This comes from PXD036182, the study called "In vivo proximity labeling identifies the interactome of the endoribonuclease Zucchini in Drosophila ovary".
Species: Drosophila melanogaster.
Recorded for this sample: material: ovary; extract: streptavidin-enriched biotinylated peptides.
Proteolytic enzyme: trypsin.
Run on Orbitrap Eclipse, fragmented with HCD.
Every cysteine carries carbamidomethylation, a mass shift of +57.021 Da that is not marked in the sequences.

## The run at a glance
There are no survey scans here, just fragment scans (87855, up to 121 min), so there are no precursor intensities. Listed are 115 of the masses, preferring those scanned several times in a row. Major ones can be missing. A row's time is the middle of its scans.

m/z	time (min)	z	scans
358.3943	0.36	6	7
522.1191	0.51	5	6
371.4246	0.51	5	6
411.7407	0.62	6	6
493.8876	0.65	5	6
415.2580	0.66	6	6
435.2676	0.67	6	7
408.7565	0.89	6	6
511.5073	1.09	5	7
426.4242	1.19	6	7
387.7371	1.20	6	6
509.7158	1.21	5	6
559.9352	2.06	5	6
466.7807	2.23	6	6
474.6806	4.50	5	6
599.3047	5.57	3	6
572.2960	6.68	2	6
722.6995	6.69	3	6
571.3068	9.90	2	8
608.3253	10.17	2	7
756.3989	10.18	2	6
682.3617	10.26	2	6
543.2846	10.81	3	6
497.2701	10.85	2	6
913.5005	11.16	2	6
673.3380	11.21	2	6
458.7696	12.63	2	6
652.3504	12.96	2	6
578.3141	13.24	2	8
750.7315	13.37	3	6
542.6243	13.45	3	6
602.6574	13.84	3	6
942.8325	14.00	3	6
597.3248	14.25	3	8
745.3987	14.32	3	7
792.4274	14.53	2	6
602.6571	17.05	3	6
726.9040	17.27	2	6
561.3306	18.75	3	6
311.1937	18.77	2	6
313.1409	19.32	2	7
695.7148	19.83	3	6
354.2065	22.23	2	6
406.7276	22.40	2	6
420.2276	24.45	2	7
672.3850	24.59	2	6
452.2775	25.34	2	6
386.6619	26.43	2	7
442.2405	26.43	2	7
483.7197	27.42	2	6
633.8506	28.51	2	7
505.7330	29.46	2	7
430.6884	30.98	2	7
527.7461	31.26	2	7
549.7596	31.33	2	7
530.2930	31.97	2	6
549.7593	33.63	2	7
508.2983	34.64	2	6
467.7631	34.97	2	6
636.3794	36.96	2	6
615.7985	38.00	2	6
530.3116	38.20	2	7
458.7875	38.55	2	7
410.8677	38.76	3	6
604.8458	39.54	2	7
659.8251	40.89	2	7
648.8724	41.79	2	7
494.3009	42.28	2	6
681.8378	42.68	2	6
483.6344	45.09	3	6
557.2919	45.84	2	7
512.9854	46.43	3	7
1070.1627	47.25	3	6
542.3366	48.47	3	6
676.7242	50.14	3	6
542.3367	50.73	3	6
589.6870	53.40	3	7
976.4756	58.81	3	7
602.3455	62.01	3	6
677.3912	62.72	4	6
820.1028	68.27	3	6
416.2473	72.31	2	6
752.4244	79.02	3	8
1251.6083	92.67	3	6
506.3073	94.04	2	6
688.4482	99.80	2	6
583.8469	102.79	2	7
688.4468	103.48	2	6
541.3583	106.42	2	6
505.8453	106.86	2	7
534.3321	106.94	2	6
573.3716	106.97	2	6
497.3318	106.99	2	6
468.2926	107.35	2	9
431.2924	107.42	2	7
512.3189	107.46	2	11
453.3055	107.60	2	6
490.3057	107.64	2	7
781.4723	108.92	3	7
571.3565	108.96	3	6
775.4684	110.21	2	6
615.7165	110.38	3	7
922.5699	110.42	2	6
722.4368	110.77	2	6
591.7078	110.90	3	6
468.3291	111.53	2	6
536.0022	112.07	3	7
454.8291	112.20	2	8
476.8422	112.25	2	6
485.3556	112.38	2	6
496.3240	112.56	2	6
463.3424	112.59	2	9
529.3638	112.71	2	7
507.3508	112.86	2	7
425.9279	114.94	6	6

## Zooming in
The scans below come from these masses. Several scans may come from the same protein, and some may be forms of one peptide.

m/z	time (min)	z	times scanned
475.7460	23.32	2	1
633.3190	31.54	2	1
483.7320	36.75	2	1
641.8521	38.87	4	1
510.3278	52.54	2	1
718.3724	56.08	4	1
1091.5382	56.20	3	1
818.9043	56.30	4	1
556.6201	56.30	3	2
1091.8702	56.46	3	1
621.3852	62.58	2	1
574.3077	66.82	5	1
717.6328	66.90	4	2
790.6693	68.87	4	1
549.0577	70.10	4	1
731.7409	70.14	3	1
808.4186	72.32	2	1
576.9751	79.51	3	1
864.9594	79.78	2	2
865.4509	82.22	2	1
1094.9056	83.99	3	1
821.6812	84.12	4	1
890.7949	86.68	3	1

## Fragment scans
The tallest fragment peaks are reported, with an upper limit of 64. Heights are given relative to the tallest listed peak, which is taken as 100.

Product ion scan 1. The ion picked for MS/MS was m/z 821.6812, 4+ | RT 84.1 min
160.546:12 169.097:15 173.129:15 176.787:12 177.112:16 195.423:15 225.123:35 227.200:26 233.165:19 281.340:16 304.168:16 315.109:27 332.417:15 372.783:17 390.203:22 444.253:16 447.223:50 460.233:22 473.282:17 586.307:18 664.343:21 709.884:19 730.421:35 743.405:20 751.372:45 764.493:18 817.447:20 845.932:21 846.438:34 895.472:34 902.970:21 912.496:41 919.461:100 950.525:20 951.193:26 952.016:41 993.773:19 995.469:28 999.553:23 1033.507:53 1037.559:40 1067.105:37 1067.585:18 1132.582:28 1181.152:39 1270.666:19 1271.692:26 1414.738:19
Call: LRPLSYPQTDVFLICFSLVNPASFENVR isolated at M+1 (0.90)
Protein: Ras-related protein Rac1 (Rac1, P40792) (or a close relative)
Fragment ions: 460.233 (y8(2+)) | 586.307 (b10(2+)) | 664.343 (y5) | 730.421 (b6) | 751.372 (y6) | 919.461 (y8) | 1033.507 (y9) | 1132.582 (y10) | 1270.666 (b11)

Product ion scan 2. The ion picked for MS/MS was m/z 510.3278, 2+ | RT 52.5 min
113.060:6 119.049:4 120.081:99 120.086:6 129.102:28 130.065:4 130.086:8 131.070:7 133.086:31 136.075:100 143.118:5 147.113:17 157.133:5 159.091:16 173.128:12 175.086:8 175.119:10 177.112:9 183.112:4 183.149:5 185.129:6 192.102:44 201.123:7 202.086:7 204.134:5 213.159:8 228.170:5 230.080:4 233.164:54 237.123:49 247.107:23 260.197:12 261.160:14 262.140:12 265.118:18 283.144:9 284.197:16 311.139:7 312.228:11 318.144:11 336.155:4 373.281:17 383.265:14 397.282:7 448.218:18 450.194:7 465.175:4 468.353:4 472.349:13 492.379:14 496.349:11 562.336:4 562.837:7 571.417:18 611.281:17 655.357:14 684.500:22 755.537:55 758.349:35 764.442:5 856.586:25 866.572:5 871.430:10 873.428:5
Call: YTALVVLLK (0.99)
Protein: ATP-dependent RNA helicase DDX54 (CG6994, Q8SY39)
Fragment ions: 129.102 (y1-H2O) | 130.086 (y1-NH3) | 136.075 (immonium Y) | 147.113 (y1) | 237.123 (a2) | 247.107 (b2-H2O) | 260.197 (y2) | 265.118 (b2) | 284.197 (internal ALV) | 312.228 (internal LVV) | 318.144 (b3-H2O) | 336.155 (b3) | 373.281 (y3) | 383.265 (internal ALVV) | 472.349 (y4) | 571.417 (y5) | 684.500 (y6) | 755.537 (y7) | 856.586 (y8)

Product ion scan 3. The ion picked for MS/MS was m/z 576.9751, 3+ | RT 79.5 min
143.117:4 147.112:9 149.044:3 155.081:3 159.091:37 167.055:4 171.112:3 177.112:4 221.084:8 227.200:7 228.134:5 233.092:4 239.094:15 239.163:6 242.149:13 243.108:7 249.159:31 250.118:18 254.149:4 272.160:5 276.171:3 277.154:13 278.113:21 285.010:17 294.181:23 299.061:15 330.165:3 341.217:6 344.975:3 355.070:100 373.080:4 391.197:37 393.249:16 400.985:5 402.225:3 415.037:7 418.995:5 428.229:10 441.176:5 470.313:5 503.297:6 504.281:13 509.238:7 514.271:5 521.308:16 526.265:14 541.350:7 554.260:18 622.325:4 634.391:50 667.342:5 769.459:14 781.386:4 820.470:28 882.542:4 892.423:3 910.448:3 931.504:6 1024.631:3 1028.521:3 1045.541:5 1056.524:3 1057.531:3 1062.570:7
Call: LYNYINQWLQVFK (0.99)
Protein: GH27120p (Pef, Q7K2L7)
Fragment ions: 147.112 (y1) | 159.091 (immonium W) | 228.134 (internal IN) | 242.149 (internal LQ) | 243.108 (internal NQ) | 249.159 (a2) | 250.118 (internal YN-CO) | 276.171 (y2-H2O) | 277.154 (b2) | 278.113 (internal YN) | 294.181 (y2) | 341.217 (internal LQV) | 391.197 (b3) | 393.249 (y3) | 402.225 (y6-NH3(2+)) | 428.229 (internal QWL) | 441.176 (internal YNY) | 503.297 (y4-H2O) | 504.281 (y4-NH3) | 521.308 (y4) | 526.265 (a4) | 554.260 (b4) | 634.391 (y5) | 667.342 (b5) | 781.386 (b6) | 820.470 (y6) | 892.423 (b7-NH3) | 931.504 (y7-NH3) | 1045.541 (y8-NH3) | 1062.570 (y8)

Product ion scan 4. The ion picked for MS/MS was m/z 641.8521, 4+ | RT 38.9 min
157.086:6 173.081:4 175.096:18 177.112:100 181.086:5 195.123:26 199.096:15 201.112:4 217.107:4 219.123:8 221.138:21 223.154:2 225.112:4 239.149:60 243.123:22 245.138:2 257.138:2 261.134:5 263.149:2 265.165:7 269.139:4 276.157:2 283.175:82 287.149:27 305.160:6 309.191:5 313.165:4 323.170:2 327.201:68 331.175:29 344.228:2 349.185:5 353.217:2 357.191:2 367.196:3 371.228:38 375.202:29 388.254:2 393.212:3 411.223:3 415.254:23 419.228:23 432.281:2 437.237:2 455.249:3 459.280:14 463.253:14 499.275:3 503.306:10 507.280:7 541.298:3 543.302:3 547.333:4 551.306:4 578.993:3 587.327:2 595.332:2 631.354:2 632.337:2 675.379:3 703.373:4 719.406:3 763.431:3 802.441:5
Call: DFVLREFRSGKSNILVATDVAAR (0.60)
Protein: ATP-dependent RNA helicase p62 (Rm62, P19109), if the peptide is right
Fragment ions: 257.138 (y5-H2O(2+)) | 393.212 (y8-NH3(2+)) | 631.354 (b5) | 632.337 (y6) | 703.373 (y7) | 802.441 (y8)

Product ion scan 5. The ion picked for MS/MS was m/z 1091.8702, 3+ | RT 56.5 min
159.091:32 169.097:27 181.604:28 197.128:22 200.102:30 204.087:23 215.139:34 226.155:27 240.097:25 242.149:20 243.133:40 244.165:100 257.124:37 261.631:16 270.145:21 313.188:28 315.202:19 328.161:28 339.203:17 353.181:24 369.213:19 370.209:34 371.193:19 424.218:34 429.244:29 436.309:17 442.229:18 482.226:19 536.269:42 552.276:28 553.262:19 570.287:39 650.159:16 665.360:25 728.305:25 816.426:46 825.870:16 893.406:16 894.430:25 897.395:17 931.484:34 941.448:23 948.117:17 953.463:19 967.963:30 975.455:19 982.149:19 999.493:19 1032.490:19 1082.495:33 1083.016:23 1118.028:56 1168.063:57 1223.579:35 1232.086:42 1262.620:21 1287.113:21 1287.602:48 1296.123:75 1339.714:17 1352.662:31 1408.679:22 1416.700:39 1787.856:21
Call: ELAQQIQQVATEFGSSSYVRN[+0.9840]TCVFGGAPK (0.75)
Protein: ATP-dependent RNA helicase p62 (Rm62, P19109), if the peptide is right
Fragment ions: 169.097 (internal AP) | 200.102 (internal AQ) | 215.139 (a2) | 226.155 (y2-H2O) | 242.149 (internal QI) | 243.133 (b2) | 244.165 (y2) | 257.124 (internal QQ) | 313.188 (internal LAQ) | 315.202 (y3) | 328.161 (internal AQQ) | 370.209 (internal QQI) | 424.218 (b4-H2O) | 429.244 (y5) | 442.229 (b4) | 552.276 (b5-H2O) | 553.262 (b5-NH3) | 570.287 (b5) | 665.360 (b6-H2O) | 894.430 (y17(2+)) | 967.963 (y18(2+)) | 1032.490 (y19(2+)) | 1083.016 (y20(2+)) | 1168.063 (y22(2+)) | 1223.579 (y23-NH3(2+)) | 1232.086 (y23(2+)) | 1287.113 (y24-H2O(2+)) | 1287.602 (y24-NH3(2+)) | 1296.123 (y24(2+)) | 1339.714 (b12) | 1352.662 (y25(2+)) | 1416.700 (y26(2+)) | 1787.856 (y17)

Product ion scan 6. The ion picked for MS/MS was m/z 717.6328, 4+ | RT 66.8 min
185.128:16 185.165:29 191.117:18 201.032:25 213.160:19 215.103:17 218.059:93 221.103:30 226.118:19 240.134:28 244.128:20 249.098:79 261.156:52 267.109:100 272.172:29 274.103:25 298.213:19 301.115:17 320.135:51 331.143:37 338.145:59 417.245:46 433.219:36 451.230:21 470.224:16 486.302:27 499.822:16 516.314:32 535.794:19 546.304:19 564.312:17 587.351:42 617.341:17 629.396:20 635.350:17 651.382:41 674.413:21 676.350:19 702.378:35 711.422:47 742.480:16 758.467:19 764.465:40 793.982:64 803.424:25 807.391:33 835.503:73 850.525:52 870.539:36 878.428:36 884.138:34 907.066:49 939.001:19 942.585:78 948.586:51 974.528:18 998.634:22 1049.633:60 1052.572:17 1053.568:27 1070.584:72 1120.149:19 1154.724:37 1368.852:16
Call: FASTRVGQFVIERADKALAMIEDTAK (0.60)
Protein: Jabba, isoform C (Jabba, B7YZK5), if the peptide is right
Fragment ions: 191.117 (a2) | 676.350 (y6) | 807.391 (y7) | 878.428 (y8) | 939.001 (b17(2+))
Likely co-fragmented peptide: EHALLAFTLGVKQLIVGVNK, charge 3, m/z 717.43; its peaks: 261.156 (y2) | 267.109 (b2) | 338.145 (b3) | 417.245 (y4) | 451.230 (b4) | 516.314 (y5) | 564.312 (b5) | 629.396 (y6) | 635.350 (b6) | 742.480 (y7) | 870.539 (y8) | 998.634 (y9) | 1053.568 (b10) | 1154.724 (y11) | 1368.852 (y13)

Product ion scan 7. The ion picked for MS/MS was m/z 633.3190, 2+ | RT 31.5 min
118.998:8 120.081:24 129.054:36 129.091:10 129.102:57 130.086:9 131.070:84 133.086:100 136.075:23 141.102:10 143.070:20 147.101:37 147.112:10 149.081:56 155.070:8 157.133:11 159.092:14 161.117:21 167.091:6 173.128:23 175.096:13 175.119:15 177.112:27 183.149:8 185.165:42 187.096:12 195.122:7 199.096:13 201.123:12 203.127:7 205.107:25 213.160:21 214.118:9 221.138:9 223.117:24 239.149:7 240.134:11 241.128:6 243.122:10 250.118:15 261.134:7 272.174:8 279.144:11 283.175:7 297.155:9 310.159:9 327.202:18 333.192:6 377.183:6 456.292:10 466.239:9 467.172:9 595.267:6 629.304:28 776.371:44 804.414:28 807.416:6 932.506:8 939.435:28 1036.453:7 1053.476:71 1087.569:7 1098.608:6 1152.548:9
Call: IVNYFYGAYR (0.99)
Protein: Probable phenylalanine--tRNA ligase, mitochondrial (PheRS-m, O16129)
Fragment ions: 120.081 (immonium F) | 136.075 (immonium Y) | 175.119 (y1) | 185.165 (a2) | 213.160 (b2) | 327.202 (b3) | 377.183 (internal VNY) | 466.239 (y4) | 629.304 (y5) | 776.371 (y6) | 939.435 (y7) | 1036.453 (y8-NH3) | 1053.476 (y8) | 1152.548 (y9)

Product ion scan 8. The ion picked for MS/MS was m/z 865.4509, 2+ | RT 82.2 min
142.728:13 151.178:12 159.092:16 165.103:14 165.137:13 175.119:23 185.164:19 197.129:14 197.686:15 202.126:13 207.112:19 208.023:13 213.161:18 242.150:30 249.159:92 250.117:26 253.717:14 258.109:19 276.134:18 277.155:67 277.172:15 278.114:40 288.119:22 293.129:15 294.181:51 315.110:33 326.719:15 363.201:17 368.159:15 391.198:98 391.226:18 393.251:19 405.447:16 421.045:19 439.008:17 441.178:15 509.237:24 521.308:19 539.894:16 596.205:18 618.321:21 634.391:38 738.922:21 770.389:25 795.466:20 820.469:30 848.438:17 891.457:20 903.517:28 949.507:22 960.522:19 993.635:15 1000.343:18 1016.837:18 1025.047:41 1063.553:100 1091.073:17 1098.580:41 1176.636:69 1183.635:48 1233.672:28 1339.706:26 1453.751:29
Relative to scan 3, this peptide measures about 0.98 Da heavier. The peaks in common include that scan's b2, b3, y2, y3, y4, y5 and y6. Shifted by that mass: scan 3's y8 to 1063.553.
Call: LYNYINQ[+0.9840]WLQVFK (0.90); or LYNYIN[+0.9840]QWLQVFK (0.10)
Protein: GH27120p (Pef, Q7K2L7)
Fragment ions (first sequence): 159.092 (immonium W) | 242.150 (internal LQ) | 249.159 (a2) | 250.117 (internal YN-CO) | 277.155 (b2) | 278.114 (internal YN) | 294.181 (y2) | 363.201 (a3) | 391.198 (b3) | 393.251 (y3) | 441.178 (internal YNY) | 521.308 (y4) | 634.391 (y5) | 820.469 (y6) | 949.507 (y7) | 1063.553 (y8) | 1176.636 (y9) | 1339.706 (y10) | 1453.751 (y11)

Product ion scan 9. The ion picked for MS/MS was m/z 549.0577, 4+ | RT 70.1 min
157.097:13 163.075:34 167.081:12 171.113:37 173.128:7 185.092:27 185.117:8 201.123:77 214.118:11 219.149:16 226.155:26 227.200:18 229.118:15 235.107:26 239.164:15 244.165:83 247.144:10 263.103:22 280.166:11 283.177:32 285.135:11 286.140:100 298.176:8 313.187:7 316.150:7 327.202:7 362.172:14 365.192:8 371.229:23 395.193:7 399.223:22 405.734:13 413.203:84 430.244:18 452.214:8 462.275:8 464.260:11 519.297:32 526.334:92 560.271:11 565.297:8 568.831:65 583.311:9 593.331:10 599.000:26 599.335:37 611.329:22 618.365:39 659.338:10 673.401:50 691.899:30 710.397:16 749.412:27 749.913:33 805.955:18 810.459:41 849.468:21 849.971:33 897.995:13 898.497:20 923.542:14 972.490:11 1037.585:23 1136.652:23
Call: GIDIPSLDFVVNLHFPGKPK (0.99)
Protein: ATP-dependent RNA helicase DDX54 (CG6994, Q8SY39)
Fragment ions: 157.097 (internal PS-CO) | 167.081 (internal PS-H2O) | 171.113 (b2) | 173.128 (internal SL-CO) | 185.092 (internal PS) | 201.123 (internal SL) | 214.118 (internal VN) | 219.149 (internal FV-CO) | 226.155 (y2-H2O) | 229.118 (internal ID) | 235.107 (internal DF-CO) | 244.165 (y2) | 247.144 (internal FV) | 263.103 (internal DF) | 280.166 (internal IPS-H2O) | 283.177 (internal PGK) | 285.135 (internal HF) | 286.140 (b3) | 298.176 (internal IPS) | 313.187 (internal VVN) | 316.150 (internal SLD) | 327.202 (internal VNL) | 362.172 (internal DFV) | 365.192 (internal NLH) | 371.229 (a4) | 399.223 (b4) | 405.734 (y7(2+)) | 413.203 (internal DIPS) | 430.244 (internal FPGK) | 462.275 (y8(2+)) | 464.260 (internal VNLH) | 519.297 (y9(2+)) | 526.334 (y5) | 560.271 (internal PSLDF) | 565.297 (b6-H2O) | 568.831 (y10(2+)) | 583.311 (b6) | 599.000 (y16(3+)) | 599.335 (y16(3+) isotope) | 618.365 (y11(2+)) | 659.338 (internal PSLDFV) | 673.401 (y6) | 691.899 (y12(2+)) | 749.412 (y13(2+)) | 749.913 (y13(2+) isotope) | 805.955 (y14(2+)) | 810.459 (y7) | 849.468 (y15(2+)) | 849.971 (y15(2+) isotope) | 897.995 (y16(2+)) | 898.497 (y16(2+) isotope) | 923.542 (y8) | 1037.585 (y9) | 1136.652 (y10)

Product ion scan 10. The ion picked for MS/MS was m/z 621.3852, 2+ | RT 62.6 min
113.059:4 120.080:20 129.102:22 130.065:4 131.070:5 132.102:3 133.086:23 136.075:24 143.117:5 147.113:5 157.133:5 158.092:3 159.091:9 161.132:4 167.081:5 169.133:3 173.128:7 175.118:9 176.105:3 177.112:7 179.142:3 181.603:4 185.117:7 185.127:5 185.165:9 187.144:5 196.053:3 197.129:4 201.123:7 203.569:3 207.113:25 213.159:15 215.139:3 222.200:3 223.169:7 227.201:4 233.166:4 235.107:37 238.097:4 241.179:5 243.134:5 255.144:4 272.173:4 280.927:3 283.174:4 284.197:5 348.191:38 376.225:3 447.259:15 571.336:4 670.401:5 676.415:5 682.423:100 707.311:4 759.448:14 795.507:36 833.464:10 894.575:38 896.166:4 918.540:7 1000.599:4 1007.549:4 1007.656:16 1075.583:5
Call: AYIVLPSLLPR (0.99)
Protein: Platelet-activating factor acetylhydrolase IB subunit beta homolog (Paf-AHalpha, Q9VXP4)
Fragment ions: 136.075 (immonium Y) | 158.092 (y1-NH3) | 173.128 (internal SL-CO) | 175.118 (y1) | 185.165 (internal IV-CO) | 201.123 (internal SL) | 207.113 (a2) | 213.159 (internal IV) | 235.107 (b2) | 255.144 (y2-NH3) | 272.173 (y2) | 348.191 (b3) | 376.225 (internal YIV) | 447.259 (b4) | 682.423 (y6) | 795.507 (y7) | 894.575 (y8) | 1007.656 (y9)

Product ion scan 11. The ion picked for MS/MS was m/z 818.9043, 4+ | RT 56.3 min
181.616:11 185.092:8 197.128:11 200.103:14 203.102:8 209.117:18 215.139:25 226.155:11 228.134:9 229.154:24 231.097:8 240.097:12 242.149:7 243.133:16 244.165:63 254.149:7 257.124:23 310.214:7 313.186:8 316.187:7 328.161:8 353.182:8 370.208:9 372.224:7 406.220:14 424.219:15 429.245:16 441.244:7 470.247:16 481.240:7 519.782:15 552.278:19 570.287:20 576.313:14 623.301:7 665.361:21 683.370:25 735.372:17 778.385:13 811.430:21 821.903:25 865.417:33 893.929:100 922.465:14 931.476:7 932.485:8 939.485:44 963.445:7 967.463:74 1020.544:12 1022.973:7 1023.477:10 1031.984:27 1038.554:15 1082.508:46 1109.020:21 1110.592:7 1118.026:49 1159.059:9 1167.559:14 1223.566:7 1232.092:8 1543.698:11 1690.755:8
Call: ELAQQIQQVATEFGSSSYVRNTCVFGGAPK (0.98)
Protein: ATP-dependent RNA helicase p62 (Rm62, P19109)
Fragment ions: 200.103 (internal AQ) | 203.102 (internal TE-CO) | 215.139 (a2) | 226.155 (y2-H2O) | 228.134 (internal QV) | 231.097 (internal TE) | 242.149 (internal QI) | 243.133 (b2) | 244.165 (y2) | 257.124 (internal QQ) | 313.186 (internal LAQ) | 328.161 (internal AQQ) | 370.208 (internal QQI) | 372.224 (y4) | 424.219 (b4-H2O) | 429.245 (y5) | 441.244 (internal LAQQ) | 552.278 (b5-H2O) | 570.287 (b5) | 576.313 (y6) | 665.361 (b6-H2O) | 683.370 (b6) | 778.385 (y14(2+)) | 811.430 (b7) | 821.903 (y15(2+)) | 865.417 (y16(2+)) | 893.929 (y17(2+)) | 922.465 (b8-NH3) | 939.485 (b8) | 967.463 (y18(2+)) | 1020.544 (b9-H2O) | 1022.973 (y19-H2O(2+)) | 1023.477 (y19-NH3(2+)) | 1031.984 (y19(2+)) | 1038.554 (b9) | 1082.508 (y20(2+)) | 1109.020 (y21-H2O(2+)) | 1118.026 (y21(2+)) | 1167.559 (y22(2+))

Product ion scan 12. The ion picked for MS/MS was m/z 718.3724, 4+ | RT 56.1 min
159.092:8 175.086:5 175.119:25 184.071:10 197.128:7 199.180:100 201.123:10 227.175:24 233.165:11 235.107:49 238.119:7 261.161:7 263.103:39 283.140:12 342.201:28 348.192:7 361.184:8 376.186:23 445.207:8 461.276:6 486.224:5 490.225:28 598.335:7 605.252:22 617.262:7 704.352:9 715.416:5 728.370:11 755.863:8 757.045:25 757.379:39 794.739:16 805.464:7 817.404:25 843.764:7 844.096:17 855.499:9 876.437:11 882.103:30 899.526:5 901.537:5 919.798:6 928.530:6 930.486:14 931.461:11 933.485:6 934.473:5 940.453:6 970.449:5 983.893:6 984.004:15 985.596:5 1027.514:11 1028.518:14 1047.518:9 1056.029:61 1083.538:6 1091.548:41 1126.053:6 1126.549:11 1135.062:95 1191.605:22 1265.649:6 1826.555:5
Call: LIDFLSAGSTNLKRCTYLVLDEADR (0.99)
Protein: ATP-dependent RNA helicase p62 (Rm62, P19109)
Fragment ions: 175.119 (y1) | 199.180 (a2) | 201.123 (internal LS) | 227.175 (b2) | 233.165 (internal FL-CO) | 235.107 (internal DF-CO) | 261.161 (internal FL) | 263.103 (internal DF) | 342.201 (b3) | 348.192 (internal FLS) | 361.184 (y3) | 376.186 (internal IDF) | 490.225 (y4) | 605.252 (y5) | 704.352 (y18(3+)) | 755.863 (y12(2+)) | 757.045 (y20(3+)) | 757.379 (y20(3+) isotope) | 794.739 (y21(3+)) | 817.404 (y7) | 843.764 (y22(3+)) | 844.096 (y22(3+) isotope) | 882.103 (y23(3+)) | 919.798 (y24(3+)) | 930.486 (y8) | 933.485 (y15(2+)) | 984.004 (y16(2+)) | 1027.514 (y17(2+)) | 1047.518 (y18-NH3(2+)) | 1056.029 (y18(2+)) | 1091.548 (y19(2+)) | 1126.053 (y20-H2O(2+)) | 1126.549 (y20-NH3(2+)) | 1135.062 (y20(2+)) | 1191.605 (y21(2+))

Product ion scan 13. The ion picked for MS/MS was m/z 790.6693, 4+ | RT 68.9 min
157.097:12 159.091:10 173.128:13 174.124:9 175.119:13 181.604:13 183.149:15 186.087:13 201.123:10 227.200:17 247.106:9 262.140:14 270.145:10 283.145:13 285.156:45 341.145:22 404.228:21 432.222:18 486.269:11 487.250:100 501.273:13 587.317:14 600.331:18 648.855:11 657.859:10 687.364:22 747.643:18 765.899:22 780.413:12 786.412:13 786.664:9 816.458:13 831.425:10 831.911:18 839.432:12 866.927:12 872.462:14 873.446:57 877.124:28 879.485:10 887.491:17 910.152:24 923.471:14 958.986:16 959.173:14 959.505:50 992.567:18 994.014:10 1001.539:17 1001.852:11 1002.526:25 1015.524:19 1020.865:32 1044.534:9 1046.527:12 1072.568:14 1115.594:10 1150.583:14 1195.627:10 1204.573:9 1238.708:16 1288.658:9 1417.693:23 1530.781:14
Call: VGQFVIERADKALAMIEDTAKWSLPQDK (0.99)
Protein: Jabba, isoform C (Jabba, B7YZK5)
Fragment ions: 157.097 (b2) | 159.091 (immonium W) | 173.128 (internal SL-CO) | 186.087 (internal GQ) | 201.123 (internal SL) | 262.140 (y2) | 285.156 (b3) | 341.145 (internal PQD) | 404.228 (a4) | 432.222 (b4) | 487.250 (y4) | 501.273 (y8(2+)) | 587.317 (y10(2+)) | 600.331 (y5) | 648.855 (b12-H2O(2+)) | 657.859 (b12(2+)) | 687.364 (y6) | 765.899 (y13(2+)) | 786.412 (precursor-NH3(4+)) | 786.664 (precursor-NH3(4+) isotope) | 831.425 (y14(2+)) | 839.432 (y22(3+)) | 866.927 (y15(2+)) | 873.446 (y7) | 877.124 (y23(3+)) | 910.152 (y24(3+)) | 923.471 (y16(2+)) | 958.986 (y17(2+)) | 959.173 (y25(3+)) | 994.014 (b18(2+)) | 1001.539 (y8) | 1001.852 (y26(3+)) | 1020.865 (y27(3+)) | 1044.534 (b19(2+)) | 1072.568 (y9) | 1115.594 (b10) | 1288.658 (y11) | 1417.693 (y12) | 1530.781 (y13)

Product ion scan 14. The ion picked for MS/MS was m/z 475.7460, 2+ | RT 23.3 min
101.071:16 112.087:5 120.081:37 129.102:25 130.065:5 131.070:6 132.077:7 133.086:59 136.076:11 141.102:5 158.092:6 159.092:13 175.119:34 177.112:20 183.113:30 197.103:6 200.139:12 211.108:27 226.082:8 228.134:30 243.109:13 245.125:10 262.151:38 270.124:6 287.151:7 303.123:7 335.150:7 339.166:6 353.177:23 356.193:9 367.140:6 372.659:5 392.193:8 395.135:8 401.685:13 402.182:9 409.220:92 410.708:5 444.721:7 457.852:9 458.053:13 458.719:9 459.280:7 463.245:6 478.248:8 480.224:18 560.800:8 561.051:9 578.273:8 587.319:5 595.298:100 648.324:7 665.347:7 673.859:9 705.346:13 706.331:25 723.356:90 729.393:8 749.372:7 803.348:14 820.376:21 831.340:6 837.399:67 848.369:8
Call: LNQWFSR (0.99)
Protein: Jabba, isoform C (Jabba, B7YZK5)
Fragment ions: 101.071 (immonium Q) | 112.087 (immonium R-NH3) | 120.081 (immonium F) | 158.092 (y1-NH3) | 159.092 (immonium W) | 175.119 (y1) | 200.139 (a2) | 211.108 (b2-NH3) | 228.134 (b2) | 243.109 (internal NQ) | 245.125 (y2-NH3) | 262.151 (y2) | 339.166 (b3-NH3) | 353.177 (y5-H2O(2+)) | 356.193 (b3) | 392.193 (y3-NH3) | 409.220 (y3) | 578.273 (y4-NH3) | 595.298 (y4) | 705.346 (y5-H2O) | 706.331 (y5-NH3) | 723.356 (y5) | 820.376 (y6-NH3) | 837.399 (y6)

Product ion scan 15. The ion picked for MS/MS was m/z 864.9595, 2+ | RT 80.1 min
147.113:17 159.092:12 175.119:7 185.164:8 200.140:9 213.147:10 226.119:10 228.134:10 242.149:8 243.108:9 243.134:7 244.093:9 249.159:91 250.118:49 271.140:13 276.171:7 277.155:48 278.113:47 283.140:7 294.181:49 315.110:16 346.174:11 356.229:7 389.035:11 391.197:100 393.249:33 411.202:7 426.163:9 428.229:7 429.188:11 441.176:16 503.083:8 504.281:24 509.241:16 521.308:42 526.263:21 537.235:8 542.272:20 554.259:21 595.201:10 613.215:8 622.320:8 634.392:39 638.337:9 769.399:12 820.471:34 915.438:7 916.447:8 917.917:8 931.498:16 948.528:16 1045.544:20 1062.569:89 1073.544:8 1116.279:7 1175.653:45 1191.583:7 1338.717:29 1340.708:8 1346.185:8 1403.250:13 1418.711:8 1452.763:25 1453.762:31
Same neutral mass as scan 3, at another charge. Recurring here: that scan's b4, y1, y2, y3, y4, y5, y6 and y8.
Call: LYNYINQWLQVFK (0.99)
Protein: GH27120p (Pef, Q7K2L7)
Fragment ions: 147.113 (y1) | 159.092 (immonium W) | 200.140 (internal IN-CO) | 228.134 (internal IN) | 242.149 (internal LQ) | 243.108 (internal NQ) | 249.159 (a2) | 250.118 (internal YN-CO) | 276.171 (y2-H2O) | 277.155 (b2) | 278.113 (internal YN) | 294.181 (y2) | 391.197 (b3) | 393.249 (y3) | 428.229 (internal QWL) | 429.188 (internal NQW) | 441.176 (internal YNY) | 504.281 (y4-NH3) | 521.308 (y4) | 526.263 (a4) | 537.235 (b4-NH3) | 542.272 (internal INQW) | 554.259 (b4) | 634.392 (y5) | 820.471 (y6) | 931.498 (y7-NH3) | 948.528 (y7) | 1045.544 (y8-NH3) | 1062.569 (y8) | 1175.653 (y9) | 1191.583 (b9-NH3) | 1338.717 (y10) | 1418.711 (b11-NH3) | 1452.763 (y11) | 1453.762 (y11 isotope)

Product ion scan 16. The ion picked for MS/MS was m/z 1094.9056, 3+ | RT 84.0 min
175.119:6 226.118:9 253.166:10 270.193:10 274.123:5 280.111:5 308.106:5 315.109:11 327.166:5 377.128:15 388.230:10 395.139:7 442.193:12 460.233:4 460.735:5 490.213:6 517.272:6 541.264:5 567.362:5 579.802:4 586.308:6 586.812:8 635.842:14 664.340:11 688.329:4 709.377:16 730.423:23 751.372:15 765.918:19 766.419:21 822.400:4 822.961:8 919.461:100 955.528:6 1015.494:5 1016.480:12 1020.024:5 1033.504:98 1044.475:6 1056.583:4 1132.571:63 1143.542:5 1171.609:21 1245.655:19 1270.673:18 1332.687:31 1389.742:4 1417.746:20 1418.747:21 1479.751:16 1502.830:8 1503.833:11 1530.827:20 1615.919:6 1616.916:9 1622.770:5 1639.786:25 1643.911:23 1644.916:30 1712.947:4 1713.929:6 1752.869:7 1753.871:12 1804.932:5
Call: LRPLSYPQTDVFLICFSLVNPASFENVR (0.99)
Protein: Ras-related protein Rac1 (Rac1, P40792) (or a close relative)
Fragment ions: 175.119 (y1) | 226.118 (internal PQ) | 253.166 (b2-NH3) | 270.193 (b2) | 274.123 (internal IC) | 280.111 (internal CF-CO) | 308.106 (internal CF) | 327.166 (internal PQT) | 377.128 (internal CFS-H2O) | 388.230 (y3) | 395.139 (internal CFS) | 442.193 (internal PQTD) | 460.233 (y8(2+)) | 517.272 (y4) | 541.264 (internal PQTDV) | 567.362 (b5) | 586.308 (b10(2+)) | 586.812 (b10(2+) isotope) | 635.842 (b11(2+)) | 664.340 (y5) | 688.329 (internal PQTDVF) | 709.377 (b12(2+)) | 730.423 (b6) | 751.372 (y6) | 765.918 (b13(2+)) | 766.419 (b13(2+) isotope) | 919.461 (y8) | 955.528 (b8) | 1015.494 (y9-H2O) | 1016.480 (y9-NH3) | 1033.504 (y9) | 1056.583 (b9) | 1132.571 (y10) | 1171.609 (b10) | 1245.655 (y11) | 1270.673 (b11) | 1332.687 (y12) | 1389.742 (a12) | 1417.746 (b12) | 1418.747 (b12 isotope) | 1479.751 (y13) | 1502.830 (a13) | 1503.833 (a13 isotope) | 1530.827 (b13) | 1615.919 (a14) | 1616.916 (a14 isotope) | 1622.770 (y14-NH3) | 1639.786 (y14) | 1643.911 (b14) | 1644.916 (b14 isotope) | 1752.869 (y15) | 1753.871 (y15 isotope)

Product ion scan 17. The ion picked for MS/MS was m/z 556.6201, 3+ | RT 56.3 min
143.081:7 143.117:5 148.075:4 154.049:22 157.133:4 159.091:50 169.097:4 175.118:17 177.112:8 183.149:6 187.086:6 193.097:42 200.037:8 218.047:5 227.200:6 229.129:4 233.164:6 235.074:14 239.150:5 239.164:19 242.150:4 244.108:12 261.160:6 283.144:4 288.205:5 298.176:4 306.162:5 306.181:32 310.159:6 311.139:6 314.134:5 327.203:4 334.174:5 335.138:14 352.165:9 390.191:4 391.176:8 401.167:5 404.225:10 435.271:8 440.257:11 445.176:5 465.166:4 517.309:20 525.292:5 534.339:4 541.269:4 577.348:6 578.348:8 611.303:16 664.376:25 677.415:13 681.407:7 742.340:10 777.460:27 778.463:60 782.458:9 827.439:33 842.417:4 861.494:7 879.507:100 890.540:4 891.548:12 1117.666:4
Call: PISPTDMVYFIQTR (0.99)
Protein: Jabba, isoform C (Jabba, B7YZK5)
Fragment ions: 175.118 (y1) | 183.149 (a2) | 298.176 (b3) | 404.225 (y3) | 517.309 (y4) | 611.303 (b6) | 664.376 (y5) | 742.340 (b7) | 827.439 (y6)

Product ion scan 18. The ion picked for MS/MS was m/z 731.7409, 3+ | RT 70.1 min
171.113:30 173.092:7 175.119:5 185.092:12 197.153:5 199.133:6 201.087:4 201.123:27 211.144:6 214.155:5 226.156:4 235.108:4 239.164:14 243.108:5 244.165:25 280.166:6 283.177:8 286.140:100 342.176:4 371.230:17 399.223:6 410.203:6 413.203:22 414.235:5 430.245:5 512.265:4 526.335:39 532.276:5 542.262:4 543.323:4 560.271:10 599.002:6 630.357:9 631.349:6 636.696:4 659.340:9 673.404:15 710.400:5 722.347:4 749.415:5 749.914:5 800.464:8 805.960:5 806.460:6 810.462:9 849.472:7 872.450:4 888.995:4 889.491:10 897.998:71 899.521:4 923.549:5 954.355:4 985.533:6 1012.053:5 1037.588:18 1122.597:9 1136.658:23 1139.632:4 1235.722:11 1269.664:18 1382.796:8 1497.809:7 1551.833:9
Same neutral mass as scan 9, at another charge and at about the same time. Shared peaks include scan 9's y7, y8, y9, y10, y13(2+), y14(2+), y15(2+) and y16(2+).
Call: GIDIPSLDFVVNLHFPGKPK (0.99)
Protein: ATP-dependent RNA helicase DDX54 (CG6994, Q8SY39)
Fragment ions: 171.113 (b2) | 185.092 (internal PS) | 201.123 (internal SL) | 211.144 (internal IP) | 226.156 (y2-H2O) | 244.165 (y2) | 283.177 (internal PGK) | 286.140 (b3) | 371.230 (a4) | 399.223 (b4) | 413.203 (internal DIPS) | 430.245 (internal FPGK) | 512.265 (internal NLHF) | 526.335 (y5) | 560.271 (internal PSLDF) | 636.696 (y17(3+)) | 659.340 (internal PSLDFV) | 673.404 (y6) | 749.415 (y13(2+)) | 749.914 (y13(2+) isotope) | 805.960 (y14(2+)) | 806.460 (y14(2+) isotope) | 810.462 (y7) | 849.472 (y15(2+)) | 888.995 (y16-H2O(2+)) | 889.491 (y16-NH3(2+)) | 897.998 (y16(2+)) | 923.549 (y8) | 1012.053 (y18(2+)) | 1037.588 (y9) | 1136.658 (y10) | 1235.722 (y11) | 1382.796 (y12) | 1497.809 (y13)

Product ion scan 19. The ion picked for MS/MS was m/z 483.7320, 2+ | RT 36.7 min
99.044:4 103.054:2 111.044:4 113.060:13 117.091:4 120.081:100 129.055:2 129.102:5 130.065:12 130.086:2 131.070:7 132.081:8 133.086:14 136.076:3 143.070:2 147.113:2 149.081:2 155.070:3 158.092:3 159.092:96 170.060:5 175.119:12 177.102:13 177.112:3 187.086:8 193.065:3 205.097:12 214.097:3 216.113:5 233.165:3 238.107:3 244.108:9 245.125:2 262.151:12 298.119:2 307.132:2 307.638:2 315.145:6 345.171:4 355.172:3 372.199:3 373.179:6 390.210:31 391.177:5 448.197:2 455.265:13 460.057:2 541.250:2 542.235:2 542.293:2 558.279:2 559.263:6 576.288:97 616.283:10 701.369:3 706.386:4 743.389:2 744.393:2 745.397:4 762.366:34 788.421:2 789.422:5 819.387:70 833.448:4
Call: FGWWQSR (0.99)
Protein: Presenilins-associated rhomboid-like protein, mitochondrial (rho-7, A1Z8R8)
Fragment ions: 120.081 (immonium F) | 158.092 (y1-NH3) | 159.092 (immonium W) | 175.119 (y1) | 177.102 (a2) | 187.086 (b2-H2O) | 205.097 (b2) | 216.113 (internal GW-CO) | 244.108 (internal GW) | 245.125 (y2-NH3) | 262.151 (y2) | 315.145 (internal WQ) | 372.199 (y3-H2O) | 373.179 (y3-NH3) | 390.210 (y3) | 391.177 (b3) | 558.279 (y4-H2O) | 559.263 (y4-NH3) | 576.288 (y4) | 762.366 (y5) | 819.387 (y6)

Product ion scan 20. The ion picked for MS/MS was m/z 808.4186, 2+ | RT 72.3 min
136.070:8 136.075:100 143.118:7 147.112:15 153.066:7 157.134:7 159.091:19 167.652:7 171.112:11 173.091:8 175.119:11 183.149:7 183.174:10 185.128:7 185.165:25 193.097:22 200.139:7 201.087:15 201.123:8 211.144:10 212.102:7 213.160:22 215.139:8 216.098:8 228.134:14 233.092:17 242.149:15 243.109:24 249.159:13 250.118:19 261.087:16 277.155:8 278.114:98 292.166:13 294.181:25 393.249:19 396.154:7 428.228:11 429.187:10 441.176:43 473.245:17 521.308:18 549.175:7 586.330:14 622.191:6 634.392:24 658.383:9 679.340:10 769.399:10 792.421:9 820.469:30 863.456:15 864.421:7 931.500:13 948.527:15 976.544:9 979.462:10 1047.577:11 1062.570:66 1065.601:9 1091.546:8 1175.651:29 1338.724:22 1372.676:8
Against scan 3, this peptide measures about 113.08 Da lighter. Recurring here: scan 3's y1, y2, y3, y4, y5, y6 and y8. Moved by the same mass: that scan's b3 to 278.114 (b2 here), b4 to 441.176 (b3 here).
Call: YNYINQWLQVFK (0.99)
Protein: GH27120p (Pef, Q7K2L7)
Fragment ions: 136.075 (immonium Y) | 147.112 (y1) | 159.091 (immonium W) | 200.139 (internal IN-CO) | 228.134 (internal IN) | 242.149 (internal LQ) | 243.109 (internal NQ) | 250.118 (a2) | 261.087 (b2-NH3) | 277.155 (y2-NH3) | 278.114 (b2) | 294.181 (y2) | 393.249 (y3) | 428.228 (internal QWL) | 429.187 (internal NQW) | 441.176 (b3) | 521.308 (y4) | 634.392 (y5) | 820.469 (y6) | 931.500 (y7-NH3) | 948.527 (y7) | 1062.570 (y8) | 1175.651 (y9) | 1338.724 (y10)

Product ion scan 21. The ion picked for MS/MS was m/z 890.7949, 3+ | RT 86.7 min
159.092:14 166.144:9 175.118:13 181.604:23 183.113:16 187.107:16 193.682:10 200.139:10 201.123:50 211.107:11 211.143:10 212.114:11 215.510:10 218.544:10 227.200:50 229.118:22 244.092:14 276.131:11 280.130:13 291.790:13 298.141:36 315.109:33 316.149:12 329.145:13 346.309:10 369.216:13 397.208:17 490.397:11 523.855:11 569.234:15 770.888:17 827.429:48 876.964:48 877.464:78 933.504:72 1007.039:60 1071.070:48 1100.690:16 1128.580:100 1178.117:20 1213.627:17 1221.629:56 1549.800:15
Call: EVSVDQFIVLCVQVQRFTEAFR (0.90)
Protein: GH27120p (Pef, Q7K2L7)
Fragment ions: 175.118 (y1) | 187.107 (internal VS) | 201.123 (a2) | 211.107 (b2-H2O) | 229.118 (b2) | 244.092 (internal DQ) | 276.131 (internal QF) | 298.141 (b3-H2O) | 316.149 (b3) | 397.208 (b4-H2O) | 770.888 (y12(2+)) | 827.429 (y13(2+)) | 876.964 (y14(2+)) | 877.464 (y14(2+) isotope) | 933.504 (y15(2+)) | 1007.039 (y16(2+)) | 1071.070 (y17(2+)) | 1128.580 (y18(2+)) | 1178.117 (y19(2+)) | 1221.629 (y20(2+))

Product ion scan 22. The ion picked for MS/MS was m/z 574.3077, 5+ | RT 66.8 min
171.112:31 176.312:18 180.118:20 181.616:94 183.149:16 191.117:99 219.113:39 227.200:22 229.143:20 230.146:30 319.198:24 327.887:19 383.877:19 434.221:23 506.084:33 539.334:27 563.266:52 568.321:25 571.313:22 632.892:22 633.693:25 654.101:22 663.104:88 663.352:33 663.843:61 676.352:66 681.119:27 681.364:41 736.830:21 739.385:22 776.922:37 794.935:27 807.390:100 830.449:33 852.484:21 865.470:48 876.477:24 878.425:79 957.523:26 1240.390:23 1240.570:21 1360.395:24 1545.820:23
Call: FASTRVGQFVIERADKALAMIEDTAK (0.90)
Protein: Jabba, isoform C (Jabba, B7YZK5)
Fragment ions: 191.117 (a2) | 219.113 (b2) | 319.198 (y3) | 434.221 (y4) | 563.266 (y5) | 676.352 (y6) | 807.390 (y7) | 878.425 (y8) | 1545.820 (b14-NH3)

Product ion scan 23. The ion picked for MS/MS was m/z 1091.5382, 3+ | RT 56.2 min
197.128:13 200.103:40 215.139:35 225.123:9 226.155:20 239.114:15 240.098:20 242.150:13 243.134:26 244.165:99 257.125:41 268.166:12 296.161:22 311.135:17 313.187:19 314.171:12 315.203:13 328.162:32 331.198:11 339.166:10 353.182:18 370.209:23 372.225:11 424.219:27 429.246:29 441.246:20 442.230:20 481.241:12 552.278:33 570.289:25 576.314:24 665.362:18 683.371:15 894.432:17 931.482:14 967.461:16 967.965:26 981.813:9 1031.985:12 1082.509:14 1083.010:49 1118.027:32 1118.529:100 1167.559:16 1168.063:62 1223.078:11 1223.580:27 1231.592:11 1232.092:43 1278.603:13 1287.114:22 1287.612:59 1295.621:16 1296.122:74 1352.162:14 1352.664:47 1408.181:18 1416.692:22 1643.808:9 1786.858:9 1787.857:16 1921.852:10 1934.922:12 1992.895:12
Same neutral mass as scan 11, in a different charge state and at about the same time. The peaks in common include scan 11's y4, y5, y6, y18(2+), y19(2+), y20(2+), y21(2+) and y22(2+).
Call: ELAQQIQQVATEFGSSSYVRNTCVFGGAPK (0.99)
Protein: ATP-dependent RNA helicase p62 (Rm62, P19109)
Fragment ions: 215.139 (a2) | 225.123 (b2-H2O) | 226.155 (y2-H2O) | 243.134 (b2) | 244.165 (y2) | 296.161 (b3-H2O) | 313.187 (internal LAQ) | 314.171 (b3) | 315.203 (y3) | 328.162 (internal AQQ) | 370.209 (internal QQI) | 372.225 (y4) | 424.219 (b4-H2O) | 429.246 (y5) | 441.246 (internal LAQQ) | 442.230 (b4) | 552.278 (b5-H2O) | 570.289 (b5) | 576.314 (y6) | 665.362 (b6-H2O) | 683.371 (b6) | 967.461 (y18(2+)) | 967.965 (y18(2+) isotope) | 1031.985 (y19(2+)) | 1082.509 (y20(2+)) | 1118.027 (y21(2+)) | 1167.559 (y22(2+)) | 1223.078 (y23-NH3(2+)) | 1223.580 (y23-NH3(2+) isotope) | 1231.592 (y23(2+)) | 1287.114 (y24-NH3(2+)) | 1287.612 (y24-NH3(2+) isotope) | 1295.621 (y24(2+)) | 1352.162 (y25(2+)) | 1786.858 (y17) | 1787.857 (b17-NH3)

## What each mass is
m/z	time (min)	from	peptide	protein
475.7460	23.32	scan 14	LNQWFSR	Jabba
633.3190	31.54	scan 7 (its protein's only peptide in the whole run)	IVNYFYGAYR	PheRS-m (rests on one peptide)
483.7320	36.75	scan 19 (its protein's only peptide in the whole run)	FGWWQSR	rho-7 (rests on one peptide)
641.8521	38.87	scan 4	DFVLREFRSGKSNILVATDVAAR (uncertain)	Rm62, if the peptide is right
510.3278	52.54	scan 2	YTALVVLLK	ATP-dependent RNA helicase DDX54 (Q8SY39)
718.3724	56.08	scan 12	LIDFLSAGSTNLKRCTYLVLDEADR	Rm62
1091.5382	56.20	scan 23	ELAQQIQQVATEFGSSSYVRNTCVFGGAPK	Rm62
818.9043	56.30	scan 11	ELAQQIQQVATEFGSSSYVRNTCVFGGAPK	Rm62
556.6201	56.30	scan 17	PISPTDMVYFIQTR	Jabba
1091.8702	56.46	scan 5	ELAQQIQQVATEFGSSSYVRN[+0.9840]TCVFGGAPK (uncertain)	Rm62, if the peptide is right
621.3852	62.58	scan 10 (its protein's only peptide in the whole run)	AYIVLPSLLPR	Paf-AHalpha (rests on one peptide)
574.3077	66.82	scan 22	FASTRVGQFVIERADKALAMIEDTAK	Jabba
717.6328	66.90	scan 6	FASTRVGQFVIERADKALAMIEDTAK (uncertain)	Jabba, if the peptide is right
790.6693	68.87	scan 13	VGQFVIERADKALAMIEDTAKWSLPQDK	Jabba
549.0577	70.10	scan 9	GIDIPSLDFVVNLHFPGKPK	ATP-dependent RNA helicase DDX54 (Q8SY39)
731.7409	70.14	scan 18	GIDIPSLDFVVNLHFPGKPK	ATP-dependent RNA helicase DDX54 (Q8SY39)
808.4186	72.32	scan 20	YNYINQWLQVFK	Pef
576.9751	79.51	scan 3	LYNYINQWLQVFK	Pef
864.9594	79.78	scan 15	LYNYINQWLQVFK	Pef
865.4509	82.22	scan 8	LYNYINQ[+0.9840]WLQVFK (site uncertain)	Pef
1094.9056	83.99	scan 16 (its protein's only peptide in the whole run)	LRPLSYPQTDVFLICFSLVNPASFENVR	Rac1 (or a close relative) (rests on one peptide)
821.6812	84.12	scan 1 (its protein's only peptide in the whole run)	LRPLSYPQTDVFLICFSLVNPASFENVR isolated at M+1	Rac1 (or a close relative) (rests on one peptide)
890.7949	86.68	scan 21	EVSVDQFIVLCVQVQRFTEAFR	Pef

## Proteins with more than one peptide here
- Scans 2, 9 and 18: 2 peptides of ATP-dependent RNA helicase DDX54 (CG6994, Q8SY39). These scans cover residues 267-275 and 344-363 of its 827 residues.
- Scans 3, 8, 15, 20 and 21: 3 peptides of GH27120p (Pef, Q7K2L7). These scans cover residues 95-107 and 152-173 of its 199 residues.
- Scans 11, 12 and 23: 2 peptides of ATP-dependent RNA helicase p62 (Rm62, P19109). These scans cover residues 365-394 and 415-439 of its 719 residues. Scans 4 and 5 may belong here too.
- Scans 13, 14, 17 and 22: 4 peptides of Jabba, isoform C (Jabba, B7YZK5). These scans cover residues 45-77, 116-129 and 163-169 of its 560 residues. Scan 6 may belong here too.